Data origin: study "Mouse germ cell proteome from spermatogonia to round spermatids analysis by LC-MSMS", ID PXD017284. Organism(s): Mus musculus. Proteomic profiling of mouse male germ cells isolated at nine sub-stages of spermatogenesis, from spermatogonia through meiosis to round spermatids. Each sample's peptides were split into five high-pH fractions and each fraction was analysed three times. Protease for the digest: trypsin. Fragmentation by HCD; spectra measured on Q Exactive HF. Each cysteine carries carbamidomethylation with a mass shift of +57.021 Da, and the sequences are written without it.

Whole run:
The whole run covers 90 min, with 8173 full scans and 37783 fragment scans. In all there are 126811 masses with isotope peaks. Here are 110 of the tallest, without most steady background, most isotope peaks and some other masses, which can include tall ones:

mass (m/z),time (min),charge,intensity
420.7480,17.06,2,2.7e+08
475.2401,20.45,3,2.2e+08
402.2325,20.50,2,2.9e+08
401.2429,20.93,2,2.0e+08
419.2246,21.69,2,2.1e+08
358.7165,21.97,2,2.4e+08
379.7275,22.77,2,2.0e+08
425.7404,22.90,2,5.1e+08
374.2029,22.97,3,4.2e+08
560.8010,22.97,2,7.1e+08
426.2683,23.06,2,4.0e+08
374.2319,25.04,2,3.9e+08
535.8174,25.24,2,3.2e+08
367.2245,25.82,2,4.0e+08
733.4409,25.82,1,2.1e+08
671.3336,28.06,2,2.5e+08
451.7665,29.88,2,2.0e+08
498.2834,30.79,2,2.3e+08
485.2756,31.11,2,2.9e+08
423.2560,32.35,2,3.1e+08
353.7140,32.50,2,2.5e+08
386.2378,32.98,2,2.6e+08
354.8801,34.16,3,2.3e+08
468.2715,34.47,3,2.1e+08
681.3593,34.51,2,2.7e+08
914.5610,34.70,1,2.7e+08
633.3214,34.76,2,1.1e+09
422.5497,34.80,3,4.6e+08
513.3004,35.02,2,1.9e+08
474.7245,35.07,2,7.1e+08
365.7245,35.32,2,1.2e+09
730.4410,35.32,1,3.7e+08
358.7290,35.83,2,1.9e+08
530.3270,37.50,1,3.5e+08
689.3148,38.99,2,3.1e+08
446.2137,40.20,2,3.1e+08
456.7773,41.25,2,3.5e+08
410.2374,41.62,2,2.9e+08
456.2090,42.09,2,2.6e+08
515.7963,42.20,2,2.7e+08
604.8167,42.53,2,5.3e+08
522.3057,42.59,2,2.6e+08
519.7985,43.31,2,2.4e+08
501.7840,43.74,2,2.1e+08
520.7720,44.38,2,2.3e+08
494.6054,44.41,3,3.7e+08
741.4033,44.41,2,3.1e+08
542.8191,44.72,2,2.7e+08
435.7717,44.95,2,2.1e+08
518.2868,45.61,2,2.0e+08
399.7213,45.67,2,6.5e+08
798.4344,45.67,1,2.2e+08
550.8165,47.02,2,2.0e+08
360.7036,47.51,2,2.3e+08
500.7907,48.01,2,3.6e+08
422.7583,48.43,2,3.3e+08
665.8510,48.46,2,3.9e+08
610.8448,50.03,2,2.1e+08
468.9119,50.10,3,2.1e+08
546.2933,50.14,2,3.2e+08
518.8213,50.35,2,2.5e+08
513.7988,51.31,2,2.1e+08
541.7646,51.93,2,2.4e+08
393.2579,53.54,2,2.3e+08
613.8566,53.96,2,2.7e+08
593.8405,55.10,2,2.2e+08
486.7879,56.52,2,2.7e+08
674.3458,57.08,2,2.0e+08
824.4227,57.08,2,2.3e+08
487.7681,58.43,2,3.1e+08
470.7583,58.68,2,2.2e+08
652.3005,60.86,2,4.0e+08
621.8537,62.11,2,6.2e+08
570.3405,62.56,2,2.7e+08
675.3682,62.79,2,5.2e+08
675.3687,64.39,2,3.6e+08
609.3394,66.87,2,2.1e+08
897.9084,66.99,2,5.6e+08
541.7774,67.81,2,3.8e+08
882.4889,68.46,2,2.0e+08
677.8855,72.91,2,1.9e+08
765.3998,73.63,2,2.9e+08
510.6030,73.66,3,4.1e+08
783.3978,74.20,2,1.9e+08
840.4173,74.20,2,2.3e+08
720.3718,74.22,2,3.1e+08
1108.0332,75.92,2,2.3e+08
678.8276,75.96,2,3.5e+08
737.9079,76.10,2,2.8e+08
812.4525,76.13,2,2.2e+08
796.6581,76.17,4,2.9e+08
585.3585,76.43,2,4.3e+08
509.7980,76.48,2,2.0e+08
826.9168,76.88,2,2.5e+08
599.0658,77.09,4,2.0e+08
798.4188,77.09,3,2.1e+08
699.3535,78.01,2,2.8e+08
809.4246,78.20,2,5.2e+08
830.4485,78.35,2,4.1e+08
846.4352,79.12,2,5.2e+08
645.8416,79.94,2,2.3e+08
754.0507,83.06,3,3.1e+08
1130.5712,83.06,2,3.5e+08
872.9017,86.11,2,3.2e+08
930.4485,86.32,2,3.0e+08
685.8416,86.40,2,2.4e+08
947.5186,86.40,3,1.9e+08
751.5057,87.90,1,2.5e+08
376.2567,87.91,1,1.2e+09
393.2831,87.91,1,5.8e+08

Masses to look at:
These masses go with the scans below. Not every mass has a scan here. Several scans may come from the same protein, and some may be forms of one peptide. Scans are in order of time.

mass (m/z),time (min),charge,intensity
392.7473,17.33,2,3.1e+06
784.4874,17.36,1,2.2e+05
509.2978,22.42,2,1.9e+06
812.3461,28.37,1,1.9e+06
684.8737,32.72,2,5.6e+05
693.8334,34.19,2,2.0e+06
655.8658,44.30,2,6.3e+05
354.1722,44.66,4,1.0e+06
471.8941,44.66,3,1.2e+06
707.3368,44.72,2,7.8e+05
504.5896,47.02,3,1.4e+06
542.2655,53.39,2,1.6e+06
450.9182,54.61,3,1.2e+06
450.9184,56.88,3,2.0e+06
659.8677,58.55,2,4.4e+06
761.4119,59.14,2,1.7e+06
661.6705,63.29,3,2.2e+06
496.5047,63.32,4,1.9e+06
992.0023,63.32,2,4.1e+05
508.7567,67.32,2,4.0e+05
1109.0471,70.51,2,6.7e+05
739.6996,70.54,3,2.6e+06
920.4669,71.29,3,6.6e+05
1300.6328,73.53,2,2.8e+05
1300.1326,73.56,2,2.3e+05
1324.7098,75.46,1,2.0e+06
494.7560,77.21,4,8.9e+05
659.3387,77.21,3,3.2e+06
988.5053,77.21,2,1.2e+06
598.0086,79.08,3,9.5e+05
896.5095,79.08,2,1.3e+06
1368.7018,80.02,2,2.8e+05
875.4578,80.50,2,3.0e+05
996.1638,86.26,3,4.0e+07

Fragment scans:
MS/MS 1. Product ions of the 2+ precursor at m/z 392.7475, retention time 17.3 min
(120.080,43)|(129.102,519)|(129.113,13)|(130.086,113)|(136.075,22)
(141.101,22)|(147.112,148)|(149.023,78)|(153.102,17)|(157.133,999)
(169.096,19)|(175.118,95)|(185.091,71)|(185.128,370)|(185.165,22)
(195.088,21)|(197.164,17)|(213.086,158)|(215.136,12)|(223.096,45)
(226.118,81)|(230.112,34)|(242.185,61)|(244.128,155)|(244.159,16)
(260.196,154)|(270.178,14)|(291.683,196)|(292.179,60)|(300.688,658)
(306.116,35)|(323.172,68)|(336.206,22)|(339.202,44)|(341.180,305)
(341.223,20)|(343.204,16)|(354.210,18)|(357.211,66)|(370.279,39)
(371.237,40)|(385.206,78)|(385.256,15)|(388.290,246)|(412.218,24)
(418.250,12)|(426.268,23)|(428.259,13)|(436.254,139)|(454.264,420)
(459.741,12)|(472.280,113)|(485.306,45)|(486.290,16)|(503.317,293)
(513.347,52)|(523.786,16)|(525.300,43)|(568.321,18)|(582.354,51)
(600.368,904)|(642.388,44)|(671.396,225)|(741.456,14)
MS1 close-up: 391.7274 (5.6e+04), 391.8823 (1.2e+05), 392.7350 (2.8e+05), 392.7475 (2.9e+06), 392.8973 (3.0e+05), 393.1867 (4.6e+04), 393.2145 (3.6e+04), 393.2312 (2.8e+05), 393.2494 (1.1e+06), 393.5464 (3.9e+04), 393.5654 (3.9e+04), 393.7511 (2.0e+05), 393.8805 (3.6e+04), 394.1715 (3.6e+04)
Call: LAPDKLK
ID confidence: 98%
Explained peaks: y1-H2O at 129.102 | y1-NH3 at 130.086 | internal-AP-CO at 141.101 | y1 at 147.112 | a2 at 157.133 | internal-AP at 169.096 | internal-PD-CO at 185.091 | b2 at 185.128 | internal-PD at 213.086 | y2-H2O at 242.185 | internal-DK at 244.128 | y2 at 260.196 | y5-H2O²⁺ at 291.683 | y5²⁺ at 300.688 | y6²⁺ at 336.206 | internal-PDK at 341.180 | internal-DKL at 357.211 | y3-H2O at 370.279 | y3 at 388.290 | internal-APDK at 412.218 | internal-PDKL at 454.264 | y4-H2O at 485.306 | y4-NH3 at 486.290 | y4 at 503.317 | b5 at 525.300 | y5-H2O at 582.354 | y5 at 600.368

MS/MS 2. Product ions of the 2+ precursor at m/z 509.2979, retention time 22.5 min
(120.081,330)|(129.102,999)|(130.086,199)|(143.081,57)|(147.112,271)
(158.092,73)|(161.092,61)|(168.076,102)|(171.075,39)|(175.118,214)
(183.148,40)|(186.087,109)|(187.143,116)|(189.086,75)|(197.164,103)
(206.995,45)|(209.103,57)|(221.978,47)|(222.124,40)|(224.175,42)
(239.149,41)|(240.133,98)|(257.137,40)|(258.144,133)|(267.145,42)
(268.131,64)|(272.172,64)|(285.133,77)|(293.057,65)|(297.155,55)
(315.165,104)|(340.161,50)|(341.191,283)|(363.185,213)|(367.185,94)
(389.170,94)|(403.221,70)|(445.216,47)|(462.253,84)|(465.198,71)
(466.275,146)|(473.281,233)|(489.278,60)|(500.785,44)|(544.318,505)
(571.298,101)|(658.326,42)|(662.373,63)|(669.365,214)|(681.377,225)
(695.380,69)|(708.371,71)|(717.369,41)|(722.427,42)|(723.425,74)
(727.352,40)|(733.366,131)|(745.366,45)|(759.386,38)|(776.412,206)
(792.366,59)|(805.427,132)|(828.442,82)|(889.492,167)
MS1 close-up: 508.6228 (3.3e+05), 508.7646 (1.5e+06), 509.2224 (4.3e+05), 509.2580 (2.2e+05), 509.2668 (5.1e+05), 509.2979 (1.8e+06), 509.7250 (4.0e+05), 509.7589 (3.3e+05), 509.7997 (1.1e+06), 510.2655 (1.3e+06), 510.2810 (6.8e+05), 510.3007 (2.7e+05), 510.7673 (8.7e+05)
Call: KLNSLVSEK
ID confidence: 99%
Explained peaks: y1-H2O at 129.102 | y1-NH3 at 130.086 | y1 at 147.112 | b2-H2O at 224.175 | y2-H2O at 258.144 | y3 at 363.185 | y4 at 462.253 | p-NH3²⁺ at 500.785 | y6 at 662.373 | y7-NH3 at 759.386 | y7 at 776.412 | y8 at 889.492
Further peaks fit a co-eluting peptide: STFHAGQLR, charge 2, m/z 508.76; its peaks: y1 at 175.118 | b2 at 189.086 | y4 at 473.281 | y5 at 544.318 | y6 at 681.377 | y7 at 828.442

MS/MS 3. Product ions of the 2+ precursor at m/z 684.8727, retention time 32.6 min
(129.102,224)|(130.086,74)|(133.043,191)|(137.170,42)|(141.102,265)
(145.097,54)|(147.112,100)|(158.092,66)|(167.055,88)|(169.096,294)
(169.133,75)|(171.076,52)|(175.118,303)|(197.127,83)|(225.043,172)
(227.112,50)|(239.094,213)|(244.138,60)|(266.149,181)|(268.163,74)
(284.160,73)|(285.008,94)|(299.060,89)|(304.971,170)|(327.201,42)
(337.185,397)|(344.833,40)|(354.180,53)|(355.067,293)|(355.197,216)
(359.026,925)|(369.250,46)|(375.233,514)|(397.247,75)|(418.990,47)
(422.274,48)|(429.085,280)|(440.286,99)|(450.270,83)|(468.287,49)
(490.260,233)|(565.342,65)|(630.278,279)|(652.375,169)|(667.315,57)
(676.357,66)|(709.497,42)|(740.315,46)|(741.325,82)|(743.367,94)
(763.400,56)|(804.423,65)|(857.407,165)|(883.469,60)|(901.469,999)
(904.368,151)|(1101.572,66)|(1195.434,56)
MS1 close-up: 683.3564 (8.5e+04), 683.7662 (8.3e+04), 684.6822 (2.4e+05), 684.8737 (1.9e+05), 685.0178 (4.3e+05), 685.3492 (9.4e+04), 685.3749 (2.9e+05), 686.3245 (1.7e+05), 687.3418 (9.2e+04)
Call: APVSIPQQSQSVK
ID confidence: 99%
Explained peaks: y1-H2O at 129.102 | y1-NH3 at 130.086 | a2 at 141.102 | y1 at 147.112 | b2 at 169.096 | internal-PVS-H2O at 266.149 | b3 at 268.163 | internal-PVS at 284.160 | a4 at 327.201 | b4-H2O at 337.185 | b4 at 355.197 | a5 at 440.286 | b5-H2O at 450.270 | b5 at 468.287 | b6 at 565.342 | y6 at 676.357 | y7 at 804.423 | y8-H2O at 883.469 | y8 at 901.469 | y10 at 1101.572

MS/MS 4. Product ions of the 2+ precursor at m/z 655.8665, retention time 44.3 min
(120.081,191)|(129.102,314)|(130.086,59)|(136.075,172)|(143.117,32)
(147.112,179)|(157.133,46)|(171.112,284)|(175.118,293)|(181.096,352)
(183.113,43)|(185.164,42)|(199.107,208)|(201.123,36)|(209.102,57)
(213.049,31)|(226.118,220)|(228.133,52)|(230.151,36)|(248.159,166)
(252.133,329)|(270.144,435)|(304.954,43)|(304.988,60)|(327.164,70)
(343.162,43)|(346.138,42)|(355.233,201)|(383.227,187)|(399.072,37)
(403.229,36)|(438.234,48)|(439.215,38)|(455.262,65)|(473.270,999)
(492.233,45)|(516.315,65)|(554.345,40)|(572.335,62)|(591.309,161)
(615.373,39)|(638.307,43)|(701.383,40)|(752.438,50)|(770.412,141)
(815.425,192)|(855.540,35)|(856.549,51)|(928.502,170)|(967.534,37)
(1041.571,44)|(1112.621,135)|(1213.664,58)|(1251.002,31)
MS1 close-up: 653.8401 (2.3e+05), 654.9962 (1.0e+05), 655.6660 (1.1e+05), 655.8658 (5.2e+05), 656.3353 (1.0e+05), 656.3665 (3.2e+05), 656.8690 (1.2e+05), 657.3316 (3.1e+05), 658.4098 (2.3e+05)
Call: PTAILNEVPQTK
ID confidence: 99%
Explained peaks: y1-H2O at 129.102 | y1-NH3 at 130.086 | y1 at 147.112 | a2 at 171.112 | b2-H2O at 181.096 | b2 at 199.107 | internal-PQ at 226.118 | internal-LN at 228.133 | y2-H2O at 230.151 | y2 at 248.159 | b3-H2O at 252.133 | b3 at 270.144 | internal-PQT at 327.164 | internal-NEV at 343.162 | a4 at 355.233 | b4 at 383.227 | y4-H2O at 455.262 | y4 at 473.270 | y5 at 572.335 | y6 at 701.383 | y7 at 815.425 | y8 at 928.502 | y10 at 1112.621 | y11 at 1213.664

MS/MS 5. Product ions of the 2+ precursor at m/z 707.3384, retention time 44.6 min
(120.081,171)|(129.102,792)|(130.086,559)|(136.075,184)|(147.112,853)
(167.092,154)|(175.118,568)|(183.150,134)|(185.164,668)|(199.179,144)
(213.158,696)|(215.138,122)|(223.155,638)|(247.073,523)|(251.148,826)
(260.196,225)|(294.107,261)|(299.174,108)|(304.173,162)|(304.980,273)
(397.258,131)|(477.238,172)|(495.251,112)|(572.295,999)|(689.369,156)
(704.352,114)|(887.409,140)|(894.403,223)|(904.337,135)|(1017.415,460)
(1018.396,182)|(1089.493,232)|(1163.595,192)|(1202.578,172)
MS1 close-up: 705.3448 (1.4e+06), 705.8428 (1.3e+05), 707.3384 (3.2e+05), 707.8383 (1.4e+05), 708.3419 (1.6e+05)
Call: MDVGHGCFIHIK
ID confidence: 90%
Explained peaks: imm(F) at 120.081 | y1-H2O at 129.102 | y1-NH3 at 130.086 | y1 at 147.112 | b2 at 247.073 | y2 at 260.196 | y3 at 397.258 | b8 at 904.337 | b9 at 1017.415

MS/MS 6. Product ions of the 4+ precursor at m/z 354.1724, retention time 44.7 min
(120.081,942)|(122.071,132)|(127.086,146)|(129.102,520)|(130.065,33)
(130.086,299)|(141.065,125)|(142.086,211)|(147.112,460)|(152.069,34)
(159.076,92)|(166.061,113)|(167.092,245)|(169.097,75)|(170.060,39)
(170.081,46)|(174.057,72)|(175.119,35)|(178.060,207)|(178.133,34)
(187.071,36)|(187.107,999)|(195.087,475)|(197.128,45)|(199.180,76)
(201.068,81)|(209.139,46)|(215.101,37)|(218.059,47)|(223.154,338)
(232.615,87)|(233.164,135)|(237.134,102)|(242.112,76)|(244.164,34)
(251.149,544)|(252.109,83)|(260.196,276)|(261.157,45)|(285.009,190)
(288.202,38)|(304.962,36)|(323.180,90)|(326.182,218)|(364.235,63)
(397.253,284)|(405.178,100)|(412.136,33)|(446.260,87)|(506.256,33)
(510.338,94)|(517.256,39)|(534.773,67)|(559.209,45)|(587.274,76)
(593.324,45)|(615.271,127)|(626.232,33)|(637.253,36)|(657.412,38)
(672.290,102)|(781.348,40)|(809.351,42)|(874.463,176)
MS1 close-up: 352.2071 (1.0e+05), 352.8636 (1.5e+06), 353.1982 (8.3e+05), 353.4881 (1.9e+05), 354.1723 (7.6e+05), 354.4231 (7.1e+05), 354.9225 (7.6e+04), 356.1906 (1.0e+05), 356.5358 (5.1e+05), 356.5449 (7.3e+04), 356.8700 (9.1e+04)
Same neutral mass as scan 5, in a different charge state and at about the same time. The peaks in common include scan 5's y1, y2 and y3.
Call: MDVGHGCFIHIK
ID confidence: 99%
Explained peaks: imm(F) at 120.081 | y1-H2O at 129.102 | y1-NH3 at 130.086 | y1 at 147.112 | internal-GHG at 252.109 | y2 at 260.196 | internal-IHI at 364.235 | y3 at 397.253 | internal-GHGC at 412.136 | y8²⁺ at 506.256 | y4 at 510.338 | y9²⁺ at 534.773 | y5 at 657.412 | y7 at 874.463

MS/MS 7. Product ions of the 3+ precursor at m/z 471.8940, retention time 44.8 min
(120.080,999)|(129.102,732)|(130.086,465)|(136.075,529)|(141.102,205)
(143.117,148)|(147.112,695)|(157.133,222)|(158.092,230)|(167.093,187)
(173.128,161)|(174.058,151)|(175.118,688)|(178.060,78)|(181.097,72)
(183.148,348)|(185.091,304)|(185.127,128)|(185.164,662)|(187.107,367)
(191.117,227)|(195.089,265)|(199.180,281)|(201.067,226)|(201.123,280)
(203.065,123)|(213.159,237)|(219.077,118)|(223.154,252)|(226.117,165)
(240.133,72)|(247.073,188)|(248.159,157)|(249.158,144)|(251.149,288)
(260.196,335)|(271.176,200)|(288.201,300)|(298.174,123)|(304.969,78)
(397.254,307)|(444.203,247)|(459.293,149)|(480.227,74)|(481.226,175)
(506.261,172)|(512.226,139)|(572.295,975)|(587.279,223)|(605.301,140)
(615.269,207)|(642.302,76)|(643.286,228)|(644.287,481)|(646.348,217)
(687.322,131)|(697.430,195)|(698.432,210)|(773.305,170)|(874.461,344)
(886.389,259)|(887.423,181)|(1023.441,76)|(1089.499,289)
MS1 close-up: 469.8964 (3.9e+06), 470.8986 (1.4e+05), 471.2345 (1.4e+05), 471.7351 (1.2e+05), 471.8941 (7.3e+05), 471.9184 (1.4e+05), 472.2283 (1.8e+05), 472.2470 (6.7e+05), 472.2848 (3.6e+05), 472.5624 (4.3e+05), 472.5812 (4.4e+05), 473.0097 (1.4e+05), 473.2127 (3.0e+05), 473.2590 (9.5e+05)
The same neutral mass as scan 6, at another charge and at about the same time. Shared peaks include scan 6's y1, y2, y3, y7 and y8²⁺.
Call: MDVGHGCFIHIK
ID confidence: 99%
Explained peaks: imm(F) at 120.080 | y1-H2O at 129.102 | y1-NH3 at 130.086 | y1 at 147.112 | a2 at 219.077 | b2 at 247.073 | y2 at 260.196 | y3 at 397.254 | y8²⁺ at 506.261 | y7 at 874.461

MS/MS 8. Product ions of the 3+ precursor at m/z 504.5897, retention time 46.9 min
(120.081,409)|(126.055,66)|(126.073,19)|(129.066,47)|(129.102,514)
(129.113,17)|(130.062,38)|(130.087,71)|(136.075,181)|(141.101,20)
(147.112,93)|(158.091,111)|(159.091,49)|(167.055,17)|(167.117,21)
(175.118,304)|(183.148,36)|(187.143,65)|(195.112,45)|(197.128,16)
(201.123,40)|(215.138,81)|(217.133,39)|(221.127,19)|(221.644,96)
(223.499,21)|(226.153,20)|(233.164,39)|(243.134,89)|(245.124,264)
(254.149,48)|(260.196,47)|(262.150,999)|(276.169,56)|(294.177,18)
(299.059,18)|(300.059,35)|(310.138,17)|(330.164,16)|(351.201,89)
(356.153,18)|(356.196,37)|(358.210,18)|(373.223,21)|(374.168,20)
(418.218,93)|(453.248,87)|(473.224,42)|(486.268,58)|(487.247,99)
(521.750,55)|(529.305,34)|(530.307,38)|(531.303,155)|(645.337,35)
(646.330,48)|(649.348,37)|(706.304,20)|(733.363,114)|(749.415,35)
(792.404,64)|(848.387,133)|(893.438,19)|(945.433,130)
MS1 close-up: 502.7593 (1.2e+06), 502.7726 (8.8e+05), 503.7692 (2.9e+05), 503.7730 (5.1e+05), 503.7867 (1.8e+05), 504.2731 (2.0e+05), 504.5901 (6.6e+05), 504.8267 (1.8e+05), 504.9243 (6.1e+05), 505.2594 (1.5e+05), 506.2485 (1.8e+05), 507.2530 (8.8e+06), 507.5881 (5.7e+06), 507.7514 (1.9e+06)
Call: FKPPPPN[Deamidated]SDIGWR
ID confidence: 99%
Explained peaks: imm(F) at 120.081 | imm(R) at 129.113 | y1-NH3 at 158.091 | imm(W) at 159.091 | y1 at 175.118 | b2 at 276.169 | internal-PPN[Deamidated] at 310.138 | b3-NH3 at 356.196 | b3 at 373.223 | y3 at 418.218 | b4-NH3 at 453.248 | y8²⁺ at 473.224 | y9²⁺ at 521.750 | y4 at 531.303 | y5 at 646.330 | y6 at 733.363 | y7 at 848.387 | y8 at 945.433

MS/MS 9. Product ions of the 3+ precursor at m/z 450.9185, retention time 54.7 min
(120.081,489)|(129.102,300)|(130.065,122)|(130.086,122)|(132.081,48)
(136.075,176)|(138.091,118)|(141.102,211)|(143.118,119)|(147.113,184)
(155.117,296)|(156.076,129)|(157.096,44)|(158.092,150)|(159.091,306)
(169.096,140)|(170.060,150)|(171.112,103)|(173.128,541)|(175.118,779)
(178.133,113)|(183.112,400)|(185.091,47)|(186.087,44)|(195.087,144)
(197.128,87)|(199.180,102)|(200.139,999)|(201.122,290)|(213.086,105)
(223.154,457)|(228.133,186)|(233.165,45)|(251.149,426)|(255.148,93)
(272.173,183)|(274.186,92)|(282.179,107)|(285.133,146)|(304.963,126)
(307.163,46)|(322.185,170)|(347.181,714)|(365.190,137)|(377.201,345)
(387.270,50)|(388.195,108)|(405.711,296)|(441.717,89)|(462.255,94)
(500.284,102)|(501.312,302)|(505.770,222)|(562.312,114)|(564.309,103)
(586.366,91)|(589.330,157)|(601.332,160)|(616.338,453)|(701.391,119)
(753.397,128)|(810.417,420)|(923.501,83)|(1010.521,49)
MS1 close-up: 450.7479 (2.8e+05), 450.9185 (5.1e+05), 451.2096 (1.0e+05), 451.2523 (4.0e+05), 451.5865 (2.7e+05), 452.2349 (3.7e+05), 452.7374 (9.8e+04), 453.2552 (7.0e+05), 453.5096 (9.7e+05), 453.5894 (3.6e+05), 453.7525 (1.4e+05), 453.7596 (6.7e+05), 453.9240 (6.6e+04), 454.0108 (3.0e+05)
Call: NILSWTVVYQK
ID confidence: 75%
Explained peaks: y1-H2O at 129.102 | y1-NH3 at 130.086 | imm(Y) at 136.075 | y2²⁺ at 138.091 | y1 at 147.113 | imm(W) at 159.091 | a2 at 200.139 | b2 at 228.133 | y7²⁺ at 462.255 | y8²⁺ at 505.770 | y9²⁺ at 562.312 | y7 at 923.501 | y8 at 1010.521

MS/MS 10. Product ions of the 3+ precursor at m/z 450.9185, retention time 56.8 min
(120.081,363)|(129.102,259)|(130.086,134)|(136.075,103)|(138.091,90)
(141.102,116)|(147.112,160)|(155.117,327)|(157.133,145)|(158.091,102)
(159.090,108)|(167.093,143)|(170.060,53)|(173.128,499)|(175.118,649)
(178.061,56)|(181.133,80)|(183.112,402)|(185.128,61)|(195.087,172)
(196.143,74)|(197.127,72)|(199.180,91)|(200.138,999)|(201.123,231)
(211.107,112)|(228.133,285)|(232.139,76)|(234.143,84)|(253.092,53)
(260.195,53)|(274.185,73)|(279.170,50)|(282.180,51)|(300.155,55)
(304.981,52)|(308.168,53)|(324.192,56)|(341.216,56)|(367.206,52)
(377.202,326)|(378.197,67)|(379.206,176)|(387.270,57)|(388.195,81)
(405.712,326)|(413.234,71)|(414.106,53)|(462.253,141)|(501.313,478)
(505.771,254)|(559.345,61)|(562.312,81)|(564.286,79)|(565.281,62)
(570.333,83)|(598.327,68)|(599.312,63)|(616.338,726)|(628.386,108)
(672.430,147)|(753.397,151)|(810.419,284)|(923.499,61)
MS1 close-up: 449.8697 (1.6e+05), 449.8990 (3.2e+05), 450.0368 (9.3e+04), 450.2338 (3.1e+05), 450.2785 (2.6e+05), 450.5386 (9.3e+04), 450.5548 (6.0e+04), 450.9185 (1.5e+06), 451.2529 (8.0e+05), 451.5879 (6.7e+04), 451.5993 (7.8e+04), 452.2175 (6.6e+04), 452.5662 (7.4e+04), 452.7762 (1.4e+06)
Call: NILSWTVVYQK
ID confidence: 80%
Explained peaks: y1-H2O at 129.102 | y1-NH3 at 130.086 | imm(Y) at 136.075 | y2²⁺ at 138.091 | y1 at 147.112 | imm(W) at 159.090 | a2 at 200.138 | b2-NH3 at 211.107 | b2 at 228.133 | b3-NH3 at 324.192 | b3 at 341.216 | y7²⁺ at 462.253 | y8²⁺ at 505.771 | y9²⁺ at 562.312 | y7 at 923.499

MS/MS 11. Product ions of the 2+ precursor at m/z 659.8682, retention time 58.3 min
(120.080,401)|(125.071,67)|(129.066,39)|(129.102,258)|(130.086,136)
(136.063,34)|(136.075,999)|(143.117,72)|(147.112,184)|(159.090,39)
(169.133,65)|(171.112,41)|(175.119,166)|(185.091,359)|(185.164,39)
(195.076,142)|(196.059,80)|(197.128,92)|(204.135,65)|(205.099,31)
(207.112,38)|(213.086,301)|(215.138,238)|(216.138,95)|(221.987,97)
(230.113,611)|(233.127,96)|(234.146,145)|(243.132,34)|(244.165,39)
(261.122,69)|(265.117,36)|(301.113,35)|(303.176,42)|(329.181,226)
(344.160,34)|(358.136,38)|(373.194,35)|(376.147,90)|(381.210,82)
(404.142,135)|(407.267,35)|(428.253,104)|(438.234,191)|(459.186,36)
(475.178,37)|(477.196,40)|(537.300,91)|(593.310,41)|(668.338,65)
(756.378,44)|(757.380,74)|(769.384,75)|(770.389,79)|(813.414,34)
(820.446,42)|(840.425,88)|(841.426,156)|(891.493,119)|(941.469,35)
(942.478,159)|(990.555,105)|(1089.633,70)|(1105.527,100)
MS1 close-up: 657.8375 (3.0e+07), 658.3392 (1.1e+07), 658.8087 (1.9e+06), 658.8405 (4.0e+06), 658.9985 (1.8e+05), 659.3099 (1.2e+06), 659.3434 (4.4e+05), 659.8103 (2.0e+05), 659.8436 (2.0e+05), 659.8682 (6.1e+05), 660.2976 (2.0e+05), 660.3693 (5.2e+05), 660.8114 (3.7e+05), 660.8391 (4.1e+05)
Call: TQVVAGENIFIK
ID confidence: 99%
Explained peaks: imm(F) at 120.080 | y1-H2O at 129.102 | y1-NH3 at 130.086 | y1 at 147.112 | b2-NH3 at 213.086 | b2 at 230.113 | internal-GEN at 301.113 | b3 at 329.181 | y3 at 407.267 | b4 at 428.253 | y7 at 820.446 | y8 at 891.493 | y9 at 990.555 | y10 at 1089.633
Further peaks fit a co-eluting peptide: DPYTATMVGFSK, charge 2, m/z 658.81; its peaks: y2 at 234.146 | b3 at 376.147 | y3 at 381.210 | y4 at 438.234 | b4 at 477.196 | y5 at 537.300 | y6 at 668.338 | y7 at 769.384 | y8 at 840.425 | y9 at 941.469

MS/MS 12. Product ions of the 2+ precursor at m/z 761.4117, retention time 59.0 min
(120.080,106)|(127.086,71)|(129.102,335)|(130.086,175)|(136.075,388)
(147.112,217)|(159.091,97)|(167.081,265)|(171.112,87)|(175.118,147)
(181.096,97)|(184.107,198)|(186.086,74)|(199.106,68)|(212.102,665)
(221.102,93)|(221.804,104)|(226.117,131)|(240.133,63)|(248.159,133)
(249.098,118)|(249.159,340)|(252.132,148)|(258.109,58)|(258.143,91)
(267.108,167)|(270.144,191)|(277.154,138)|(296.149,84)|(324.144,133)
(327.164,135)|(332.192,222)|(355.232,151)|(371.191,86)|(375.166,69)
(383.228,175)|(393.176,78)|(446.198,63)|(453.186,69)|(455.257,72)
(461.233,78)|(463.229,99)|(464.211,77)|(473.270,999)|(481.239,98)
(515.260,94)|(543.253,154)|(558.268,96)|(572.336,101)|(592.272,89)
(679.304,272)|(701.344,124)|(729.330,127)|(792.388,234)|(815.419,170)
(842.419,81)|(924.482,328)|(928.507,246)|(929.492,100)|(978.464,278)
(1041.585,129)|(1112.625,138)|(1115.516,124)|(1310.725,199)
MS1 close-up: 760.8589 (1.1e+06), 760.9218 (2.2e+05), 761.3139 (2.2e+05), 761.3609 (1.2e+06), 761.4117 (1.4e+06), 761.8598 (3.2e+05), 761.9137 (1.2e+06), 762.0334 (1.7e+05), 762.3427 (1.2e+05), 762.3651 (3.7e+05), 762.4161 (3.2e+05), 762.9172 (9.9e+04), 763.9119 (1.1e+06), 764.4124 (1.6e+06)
Relative to scan 4, this peptide measures about 211.09 Da heavier. Recurring here: that scan's y1, y2, y4, y5, y7, y8 and y10. Shifted by that mass: scan 4's b3 to 481.239 (b5 here).
Call: PNPTAILNEVPQTK
ID confidence: 99%
Explained peaks: y1-H2O at 129.102 | y1-NH3 at 130.086 | y1 at 147.112 | a2 at 184.107 | b2 at 212.102 | y2 at 248.159 | internal-PTA-H2O at 252.132 | internal-PTA at 270.144 | internal-PQT at 327.164 | internal-PTAI at 383.228 | b4-NH3 at 393.176 | y4-H2O at 455.257 | b5-H2O at 463.229 | b5-NH3 at 464.211 | y4 at 473.270 | b5 at 481.239 | y5 at 572.336 | y7 at 815.419 | y8 at 928.507 | y9 at 1041.585 | y10 at 1112.625 | y12 at 1310.725

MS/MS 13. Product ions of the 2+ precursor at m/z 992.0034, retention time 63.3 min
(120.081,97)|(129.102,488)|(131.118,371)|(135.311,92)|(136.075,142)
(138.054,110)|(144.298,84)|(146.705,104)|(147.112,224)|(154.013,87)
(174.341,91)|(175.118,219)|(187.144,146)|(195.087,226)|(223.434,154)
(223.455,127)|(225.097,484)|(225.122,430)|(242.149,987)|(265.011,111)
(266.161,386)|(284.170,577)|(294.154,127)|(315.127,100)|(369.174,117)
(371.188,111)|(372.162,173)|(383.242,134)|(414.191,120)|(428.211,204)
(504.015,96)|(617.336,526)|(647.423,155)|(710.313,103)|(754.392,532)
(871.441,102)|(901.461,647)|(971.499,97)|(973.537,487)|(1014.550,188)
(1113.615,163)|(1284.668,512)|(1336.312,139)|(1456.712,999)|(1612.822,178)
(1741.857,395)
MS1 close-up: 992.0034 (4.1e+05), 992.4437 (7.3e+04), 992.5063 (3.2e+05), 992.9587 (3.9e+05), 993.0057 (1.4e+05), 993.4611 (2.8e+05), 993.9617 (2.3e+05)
Call: IQEGVGN[Deamidated]GNVLFHSFVHK
ID confidence: 98%
Explained peaks: imm(F) at 120.081 | y1-H2O at 129.102 | y1 at 147.112 | internal-HS at 225.097 | b2-NH3 at 225.122 | b2 at 242.149 | y2-H2O at 266.161 | y2 at 284.170 | internal-QEG at 315.127 | b3 at 371.188 | internal-FHS at 372.162 | y3 at 383.242 | b4 at 428.211 | y5 at 617.336 | y6 at 754.392 | y16²⁺ at 871.441 | y7 at 901.461 | y8 at 1014.550 | y9 at 1113.615 | y11 at 1284.668 | y13 at 1456.712 | y15 at 1612.822 | y16 at 1741.857

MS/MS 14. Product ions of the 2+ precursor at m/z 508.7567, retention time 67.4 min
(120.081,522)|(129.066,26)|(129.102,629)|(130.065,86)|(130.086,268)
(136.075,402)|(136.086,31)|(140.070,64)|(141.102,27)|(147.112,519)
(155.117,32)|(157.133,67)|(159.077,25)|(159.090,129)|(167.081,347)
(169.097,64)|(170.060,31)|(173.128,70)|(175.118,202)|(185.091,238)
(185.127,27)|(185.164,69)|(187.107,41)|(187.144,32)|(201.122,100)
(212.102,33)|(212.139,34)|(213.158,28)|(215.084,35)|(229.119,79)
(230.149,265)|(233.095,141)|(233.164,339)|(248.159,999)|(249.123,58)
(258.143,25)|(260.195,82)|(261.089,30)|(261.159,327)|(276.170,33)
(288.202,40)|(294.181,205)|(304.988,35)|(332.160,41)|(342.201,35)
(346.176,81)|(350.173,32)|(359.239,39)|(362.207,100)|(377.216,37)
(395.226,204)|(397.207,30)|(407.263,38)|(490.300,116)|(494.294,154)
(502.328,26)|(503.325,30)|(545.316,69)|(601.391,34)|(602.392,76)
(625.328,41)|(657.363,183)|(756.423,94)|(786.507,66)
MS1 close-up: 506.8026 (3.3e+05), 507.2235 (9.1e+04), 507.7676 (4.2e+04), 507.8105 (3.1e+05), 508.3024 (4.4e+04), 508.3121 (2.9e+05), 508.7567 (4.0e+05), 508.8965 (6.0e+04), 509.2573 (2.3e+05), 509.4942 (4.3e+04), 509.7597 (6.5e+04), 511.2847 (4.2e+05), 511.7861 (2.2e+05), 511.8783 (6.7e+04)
Call: EMVYSLFK
ID confidence: 99%
Explained peaks: imm(F) at 120.081 | y1-H2O at 129.102 | y1-NH3 at 130.086 | imm(Y) at 136.075 | y1 at 147.112 | a2 at 233.095 | b2 at 261.089 | y2-H2O at 276.170 | y2 at 294.181 | a3 at 332.160 | y3 at 407.263 | y4 at 494.294 | y5 at 657.363 | y6 at 756.423

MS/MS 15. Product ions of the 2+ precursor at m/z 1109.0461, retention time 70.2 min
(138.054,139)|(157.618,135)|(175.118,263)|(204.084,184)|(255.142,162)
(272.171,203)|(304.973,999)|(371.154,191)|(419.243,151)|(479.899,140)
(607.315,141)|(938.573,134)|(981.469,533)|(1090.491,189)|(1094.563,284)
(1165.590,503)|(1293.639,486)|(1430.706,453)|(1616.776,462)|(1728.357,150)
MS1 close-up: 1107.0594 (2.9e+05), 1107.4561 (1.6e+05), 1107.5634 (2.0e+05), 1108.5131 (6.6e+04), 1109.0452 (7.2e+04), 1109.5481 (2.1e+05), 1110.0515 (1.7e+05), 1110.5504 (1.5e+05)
Call: EATSVLGEHQALCTITSFPR
ID confidence: 99%
Explained peaks: y1 at 175.118 | y2-NH3 at 255.142 | y2 at 272.171 | b4-H2O at 371.154 | y3 at 419.243 | y5 at 607.315 | y8 at 981.469 | y9 at 1094.563 | y10 at 1165.590 | y11 at 1293.639 | y12 at 1430.706 | y14 at 1616.776

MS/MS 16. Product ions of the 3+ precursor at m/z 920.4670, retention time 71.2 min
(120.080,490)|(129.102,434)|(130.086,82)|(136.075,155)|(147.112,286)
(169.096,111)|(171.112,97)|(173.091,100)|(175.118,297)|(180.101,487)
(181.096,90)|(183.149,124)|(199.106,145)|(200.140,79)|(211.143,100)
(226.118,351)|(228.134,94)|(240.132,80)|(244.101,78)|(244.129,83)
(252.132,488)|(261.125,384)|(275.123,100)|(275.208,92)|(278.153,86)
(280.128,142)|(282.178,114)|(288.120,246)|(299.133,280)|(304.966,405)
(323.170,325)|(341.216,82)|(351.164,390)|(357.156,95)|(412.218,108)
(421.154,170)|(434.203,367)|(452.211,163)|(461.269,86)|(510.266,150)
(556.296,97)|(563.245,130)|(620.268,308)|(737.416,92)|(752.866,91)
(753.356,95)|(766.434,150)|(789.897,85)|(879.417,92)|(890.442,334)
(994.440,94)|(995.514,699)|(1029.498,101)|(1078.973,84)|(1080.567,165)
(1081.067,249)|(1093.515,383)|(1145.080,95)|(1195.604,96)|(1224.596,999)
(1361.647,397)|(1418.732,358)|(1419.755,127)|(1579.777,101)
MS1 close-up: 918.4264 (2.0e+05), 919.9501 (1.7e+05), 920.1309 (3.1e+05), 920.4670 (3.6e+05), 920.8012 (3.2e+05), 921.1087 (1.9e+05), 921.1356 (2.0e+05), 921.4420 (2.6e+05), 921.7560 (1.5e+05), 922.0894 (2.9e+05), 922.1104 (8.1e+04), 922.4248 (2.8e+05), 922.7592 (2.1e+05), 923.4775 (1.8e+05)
Call: EPAATEGLPLPALHHPVFQQDSFTR picked at isotope +1
ID confidence: 90%
Explained peaks: imm(F) at 120.080 | y1 at 175.118 | a2 at 199.106 | internal-AAT-H2O at 226.118 | internal-PAA at 240.132 | internal-AAT at 244.129 | b3-H2O at 280.128 | internal-LPA at 282.178 | internal-TEG at 288.120 | b4-H2O at 351.164 | b5-H2O at 452.211 | y4 at 510.266 | internal-PALHH at 556.296 | y6 at 753.356 | y15²⁺ at 890.442 | y17²⁺ at 995.514 | y19²⁺ at 1080.567 | y19²⁺ M+1 at 1081.067 | y20²⁺ at 1145.080 | y21²⁺ at 1195.604 | y10 at 1224.596 | y11 at 1361.647

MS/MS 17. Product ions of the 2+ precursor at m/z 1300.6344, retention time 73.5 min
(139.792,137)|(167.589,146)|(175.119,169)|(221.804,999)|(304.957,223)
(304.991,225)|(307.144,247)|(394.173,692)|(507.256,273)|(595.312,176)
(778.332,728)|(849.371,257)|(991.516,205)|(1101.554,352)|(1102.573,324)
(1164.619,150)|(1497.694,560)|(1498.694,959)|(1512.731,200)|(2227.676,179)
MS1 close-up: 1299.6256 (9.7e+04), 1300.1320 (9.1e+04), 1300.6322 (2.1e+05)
Call: EVDRYDAPGIAFYPGQAQLLSCK picked at isotope +2
ID confidence: 90%
Explained peaks: y2 at 307.144 | y3 at 394.173 | y4 at 507.256 | internal-PGQAQL at 595.312 | b6 at 778.332 | b7 at 849.371 | b13 at 1497.694 | b13 M+1 at 1498.694

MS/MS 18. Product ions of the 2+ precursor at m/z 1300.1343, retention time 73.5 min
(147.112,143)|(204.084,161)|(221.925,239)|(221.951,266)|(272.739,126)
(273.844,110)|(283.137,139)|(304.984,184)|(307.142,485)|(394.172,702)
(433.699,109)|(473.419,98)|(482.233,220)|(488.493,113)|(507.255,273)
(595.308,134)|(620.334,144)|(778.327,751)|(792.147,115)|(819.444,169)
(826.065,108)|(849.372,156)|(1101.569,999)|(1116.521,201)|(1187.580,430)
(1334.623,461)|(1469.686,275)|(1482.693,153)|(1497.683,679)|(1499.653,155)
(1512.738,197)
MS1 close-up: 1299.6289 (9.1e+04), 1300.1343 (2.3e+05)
Call: EVDRYDAPGIAFYPGQAQLLSCK picked at isotope +1
ID confidence: 99%
Explained peaks: y1 at 147.112 | internal-PGQ at 283.137 | y2 at 307.142 | y3 at 394.172 | b4-H2O at 482.233 | y4 at 507.255 | y5 at 620.334 | b6 at 778.327 | y7 at 819.444 | b7 at 849.372 | y10 at 1101.569 | b10 at 1116.521 | b11 at 1187.580 | b12 at 1334.623 | a13 at 1469.686 | b13 at 1497.683

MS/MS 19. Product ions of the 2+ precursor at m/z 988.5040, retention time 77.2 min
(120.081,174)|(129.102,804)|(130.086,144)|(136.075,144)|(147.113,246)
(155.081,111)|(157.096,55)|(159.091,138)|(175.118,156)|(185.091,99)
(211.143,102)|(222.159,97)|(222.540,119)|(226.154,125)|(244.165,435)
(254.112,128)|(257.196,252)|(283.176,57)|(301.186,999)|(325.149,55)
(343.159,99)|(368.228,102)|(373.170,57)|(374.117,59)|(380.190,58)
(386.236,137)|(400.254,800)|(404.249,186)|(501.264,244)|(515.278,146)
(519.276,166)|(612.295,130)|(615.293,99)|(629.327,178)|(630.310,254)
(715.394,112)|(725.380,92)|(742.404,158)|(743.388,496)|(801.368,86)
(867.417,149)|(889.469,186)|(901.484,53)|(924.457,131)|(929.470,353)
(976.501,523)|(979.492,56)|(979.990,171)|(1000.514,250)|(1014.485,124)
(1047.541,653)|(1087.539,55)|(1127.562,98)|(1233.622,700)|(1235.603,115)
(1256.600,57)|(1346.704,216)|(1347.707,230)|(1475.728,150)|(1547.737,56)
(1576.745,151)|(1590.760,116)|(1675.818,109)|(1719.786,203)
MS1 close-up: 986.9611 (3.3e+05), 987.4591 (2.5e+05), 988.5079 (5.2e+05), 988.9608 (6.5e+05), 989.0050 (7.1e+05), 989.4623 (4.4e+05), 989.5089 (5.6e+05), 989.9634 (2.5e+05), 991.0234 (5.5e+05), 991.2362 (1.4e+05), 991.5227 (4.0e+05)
Call: KKEDELWASFLNDVGPK
ID confidence: 99%
Explained peaks: imm(F) at 120.081 | y1-H2O at 129.102 | y1-NH3 at 130.086 | y1 at 147.113 | internal-GP at 155.081 | internal-VG at 157.096 | imm(W) at 159.091 | y2-H2O at 226.154 | y2 at 244.165 | b2 at 257.196 | y3-H2O at 283.176 | y3 at 301.186 | internal-LND at 343.159 | b3-H2O at 368.228 | internal-KED at 373.170 | internal-EDE at 374.117 | b3 at 386.236 | y4 at 400.254 | b4 at 501.264 | y5 at 515.278 | b5-H2O at 612.295 | y6 at 629.327 | b5 at 630.310 | a6 at 715.394 | b6-H2O at 725.380 | y7 at 742.404 | b6 at 743.388 | y8 at 889.469 | y16²⁺ at 924.457 | b7 at 929.470 | y9 at 976.501 | p-H2O²⁺ at 979.492 | p-NH3²⁺ at 979.990 | b8 at 1000.514 | y10 at 1047.541 | b9 at 1087.539 | y11 at 1233.622 | y12 at 1346.704 | b11 at 1347.707 | y13 at 1475.728 | b13 at 1576.745 | y14 at 1590.760 | b14 at 1675.818 | y15 at 1719.786

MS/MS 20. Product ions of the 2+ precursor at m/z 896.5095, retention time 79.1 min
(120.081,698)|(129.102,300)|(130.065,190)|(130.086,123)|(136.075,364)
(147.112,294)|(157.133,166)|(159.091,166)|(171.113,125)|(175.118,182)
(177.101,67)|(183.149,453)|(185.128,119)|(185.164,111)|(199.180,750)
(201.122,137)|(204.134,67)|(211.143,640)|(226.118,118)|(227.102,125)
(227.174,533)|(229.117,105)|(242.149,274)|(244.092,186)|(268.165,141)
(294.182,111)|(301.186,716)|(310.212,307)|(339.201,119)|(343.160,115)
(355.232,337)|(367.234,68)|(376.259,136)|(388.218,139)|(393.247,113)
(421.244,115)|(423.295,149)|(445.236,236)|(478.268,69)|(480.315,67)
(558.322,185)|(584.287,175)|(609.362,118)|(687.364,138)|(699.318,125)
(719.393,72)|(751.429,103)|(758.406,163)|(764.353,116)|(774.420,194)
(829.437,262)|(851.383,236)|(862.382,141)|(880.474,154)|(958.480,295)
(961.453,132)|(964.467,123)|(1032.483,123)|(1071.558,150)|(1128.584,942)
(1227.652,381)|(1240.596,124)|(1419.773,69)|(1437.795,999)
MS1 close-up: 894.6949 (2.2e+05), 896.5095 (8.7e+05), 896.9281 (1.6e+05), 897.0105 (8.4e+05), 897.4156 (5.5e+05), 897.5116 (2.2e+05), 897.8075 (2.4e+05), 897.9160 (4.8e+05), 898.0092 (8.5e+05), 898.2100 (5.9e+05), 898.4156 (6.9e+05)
Call: LLQPLVGLEAAELGSPGK
ID confidence: 99%
Explained peaks: y1-H2O at 129.102 | y1-NH3 at 130.086 | y1 at 147.112 | internal-GL at 171.113 | internal-PL-CO at 183.149 | a2 at 199.180 | y2 at 204.134 | internal-PL at 211.143 | internal-QP at 226.118 | b2 at 227.174 | internal-LQ at 242.149 | y3 at 301.186 | internal-PLV at 310.212 | internal-LQP at 339.201 | b3 at 355.232 | internal-PLVG at 367.234 | y4 at 388.218 | y5 at 445.236 | internal-PLVGL at 480.315 | y6 at 558.322 | internal-PLVGLE at 609.362 | y7 at 687.364 | y15²⁺ at 719.393 | y8 at 758.406 | y16-H2O²⁺ at 774.420 | y9 at 829.437 | y10 at 958.480 | y11 at 1071.558 | y12 at 1128.584 | y13 at 1227.652 | y15-H2O at 1419.773 | y15 at 1437.795

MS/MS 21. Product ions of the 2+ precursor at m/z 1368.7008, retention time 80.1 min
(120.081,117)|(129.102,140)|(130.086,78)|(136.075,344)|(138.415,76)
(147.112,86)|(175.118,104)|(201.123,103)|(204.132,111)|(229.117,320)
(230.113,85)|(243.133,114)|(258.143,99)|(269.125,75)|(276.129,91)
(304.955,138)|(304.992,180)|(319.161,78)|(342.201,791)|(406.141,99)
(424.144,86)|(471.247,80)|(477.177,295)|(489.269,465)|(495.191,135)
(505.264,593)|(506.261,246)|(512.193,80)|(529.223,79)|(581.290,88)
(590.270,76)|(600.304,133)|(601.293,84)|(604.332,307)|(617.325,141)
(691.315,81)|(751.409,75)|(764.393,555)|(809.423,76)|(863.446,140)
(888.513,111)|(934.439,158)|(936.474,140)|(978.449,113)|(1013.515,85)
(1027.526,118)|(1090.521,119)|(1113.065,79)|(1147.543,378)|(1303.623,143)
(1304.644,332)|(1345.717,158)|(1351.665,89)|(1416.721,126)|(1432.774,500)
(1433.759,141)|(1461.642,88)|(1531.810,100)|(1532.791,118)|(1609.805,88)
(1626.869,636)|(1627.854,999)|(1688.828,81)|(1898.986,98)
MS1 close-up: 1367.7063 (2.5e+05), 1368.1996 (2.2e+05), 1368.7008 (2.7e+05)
Call: EMYALTQGTIPIIGVGGVSSGQDALEK picked at isotope +2
ID confidence: 90%
Explained peaks: y1-H2O at 129.102 | y1-NH3 at 130.086 | imm(Y) at 136.075 | y1 at 147.112 | y2-H2O at 258.143 | b3-H2O at 406.141 | b3 at 424.144 | b4-H2O at 477.177 | b4 at 495.191 | b5-H2O at 590.270 | b6-H2O at 691.315 | y9 at 934.439 | y11 at 1090.521 | y12 at 1147.543 | y14 at 1303.623 | y15 at 1416.721 | y17-NH3 at 1609.805 | y17 at 1626.869 | b16-NH3 at 1627.854

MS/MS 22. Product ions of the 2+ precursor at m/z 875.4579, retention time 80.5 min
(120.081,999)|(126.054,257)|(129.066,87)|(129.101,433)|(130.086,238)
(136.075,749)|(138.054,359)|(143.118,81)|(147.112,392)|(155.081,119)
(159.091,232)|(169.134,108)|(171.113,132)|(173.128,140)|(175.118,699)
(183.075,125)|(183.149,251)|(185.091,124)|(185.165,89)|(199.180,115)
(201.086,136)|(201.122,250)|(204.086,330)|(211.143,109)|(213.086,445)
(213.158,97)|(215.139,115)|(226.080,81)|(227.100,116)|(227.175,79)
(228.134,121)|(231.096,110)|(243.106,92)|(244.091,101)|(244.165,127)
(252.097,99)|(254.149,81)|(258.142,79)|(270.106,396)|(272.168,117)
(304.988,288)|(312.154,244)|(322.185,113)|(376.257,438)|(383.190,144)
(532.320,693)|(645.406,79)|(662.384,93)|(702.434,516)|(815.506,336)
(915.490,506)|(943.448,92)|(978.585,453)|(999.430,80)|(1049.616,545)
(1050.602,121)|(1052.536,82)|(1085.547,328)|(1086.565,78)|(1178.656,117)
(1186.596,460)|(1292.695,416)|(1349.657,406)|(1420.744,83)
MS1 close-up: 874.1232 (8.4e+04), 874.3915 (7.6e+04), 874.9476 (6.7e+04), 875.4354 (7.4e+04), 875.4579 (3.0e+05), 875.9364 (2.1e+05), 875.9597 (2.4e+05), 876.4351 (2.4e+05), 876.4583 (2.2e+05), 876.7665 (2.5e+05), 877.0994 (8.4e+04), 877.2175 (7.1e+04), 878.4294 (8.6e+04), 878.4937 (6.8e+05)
Call: ETVQNEAYLGLPIFR
ID confidence: 99%
Explained peaks: imm(F) at 120.081 | imm(Y) at 136.075 | internal-LG-CO at 143.118 | internal-LG at 171.113 | internal-TV-CO at 173.128 | y1 at 175.118 | internal-EA-H2O at 183.075 | internal-LP-CO at 183.149 | internal-EA at 201.086 | internal-TV at 201.122 | internal-LP at 211.143 | b2-H2O at 213.086 | internal-NE-H2O at 226.080 | internal-VQ at 228.134 | b2 at 231.096 | internal-QN at 243.106 | internal-NE at 244.091 | b3-H2O at 312.154 | y2 at 322.185 | y4 at 532.320 | y5 at 645.406 | y6 at 702.434 | y7 at 815.506 | y8 at 978.585 | y9 at 1049.616 | y10 at 1178.656 | y11 at 1292.695 | y12 at 1420.744

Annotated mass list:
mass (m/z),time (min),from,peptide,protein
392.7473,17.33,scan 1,LAPDKLK,Rad50
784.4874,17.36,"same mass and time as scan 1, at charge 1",LAPDKLK,Rad50
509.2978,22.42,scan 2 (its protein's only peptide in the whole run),KLNSLVSEK,Ift81 (rests on one peptide)
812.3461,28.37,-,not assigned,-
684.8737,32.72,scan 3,APVSIPQQSQSVK,Adnp
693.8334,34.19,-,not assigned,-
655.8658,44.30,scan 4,PTAILNEVPQTK,Yju2
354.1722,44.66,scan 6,MDVGHGCFIHIK,Stfa1
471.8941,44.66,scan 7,MDVGHGCFIHIK,Stfa1
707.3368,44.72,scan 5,MDVGHGCFIHIK,Stfa1
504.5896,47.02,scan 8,FKPPPPN[Deamidated]SDIGWR,Gclc
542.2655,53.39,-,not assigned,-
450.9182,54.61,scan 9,NILSWTVVYQK (uncertain),"Gla, if the peptide is right"
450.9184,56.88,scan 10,NILSWTVVYQK (uncertain),"Gla, if the peptide is right"
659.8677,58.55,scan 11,TQVVAGENIFIK,Stfa1
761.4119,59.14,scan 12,PNPTAILNEVPQTK,Yju2
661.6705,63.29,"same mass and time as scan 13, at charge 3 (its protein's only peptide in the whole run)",IQEGVGN[Deamidated]GNVLFHSFVHK,Ppan (rests on one peptide)
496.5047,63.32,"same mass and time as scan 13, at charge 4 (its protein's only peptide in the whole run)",IQEGVGN[Deamidated]GNVLFHSFVHK,Ppan (rests on one peptide)
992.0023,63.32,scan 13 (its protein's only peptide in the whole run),IQEGVGN[Deamidated]GNVLFHSFVHK,Ppan (rests on one peptide)
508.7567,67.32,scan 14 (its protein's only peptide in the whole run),EMVYSLFK,Dipk1a (rests on one peptide)
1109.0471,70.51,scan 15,EATSVLGEHQALCTITSFPR,Gclc
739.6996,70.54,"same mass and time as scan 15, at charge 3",EATSVLGEHQALCTITSFPR,Gclc
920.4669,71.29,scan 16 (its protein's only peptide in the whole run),EPAATEGLPLPALHHPVFQQDSFTR picked at isotope +1,Mgmt (rests on one peptide)
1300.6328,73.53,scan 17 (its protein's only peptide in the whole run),EVDRYDAPGIAFYPGQAQLLSCK picked at isotope +2,Pacc1 (rests on one peptide)
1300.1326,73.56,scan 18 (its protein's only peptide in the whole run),EVDRYDAPGIAFYPGQAQLLSCK picked at isotope +1,Pacc1 (rests on one peptide)
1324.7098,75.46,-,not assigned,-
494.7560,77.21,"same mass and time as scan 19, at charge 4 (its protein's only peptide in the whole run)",KKEDELWASFLNDVGPK,Cfdp1 (rests on one peptide)
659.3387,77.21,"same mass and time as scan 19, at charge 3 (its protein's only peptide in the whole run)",KKEDELWASFLNDVGPK,Cfdp1 (rests on one peptide)
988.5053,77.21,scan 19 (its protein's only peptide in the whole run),KKEDELWASFLNDVGPK,Cfdp1 (rests on one peptide)
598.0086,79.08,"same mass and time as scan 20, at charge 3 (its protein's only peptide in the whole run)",LLQPLVGLEAAELGSPGK,Plekhg4 (rests on one peptide)
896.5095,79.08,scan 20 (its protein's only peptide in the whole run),LLQPLVGLEAAELGSPGK,Plekhg4 (rests on one peptide)
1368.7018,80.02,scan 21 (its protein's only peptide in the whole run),EMYALTQGTIPIIGVGGVSSGQDALEK picked at isotope +2,Dhodh (rests on one peptide)
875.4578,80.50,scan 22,ETVQNEAYLGLPIFR,Yju2
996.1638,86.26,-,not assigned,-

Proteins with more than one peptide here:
- Scans 4, 12 and 22: 3 peptides of Splicing factor YJU2 (Yju2, Q9D6J3). These scans cover residues 61-75 and 228-241 of its 314 residues.
- Scans 5, 6, 7 and 11: 2 peptides of Stefin-1 (Stfa1, P35175). These scans cover residues 45-68 of its 97 residues.
- Scans 8 and 15: 2 peptides of Glutamate--cysteine ligase catalytic subunit (Gclc, P97494). These scans cover residues 130-149 and 411-423 of its 637 residues.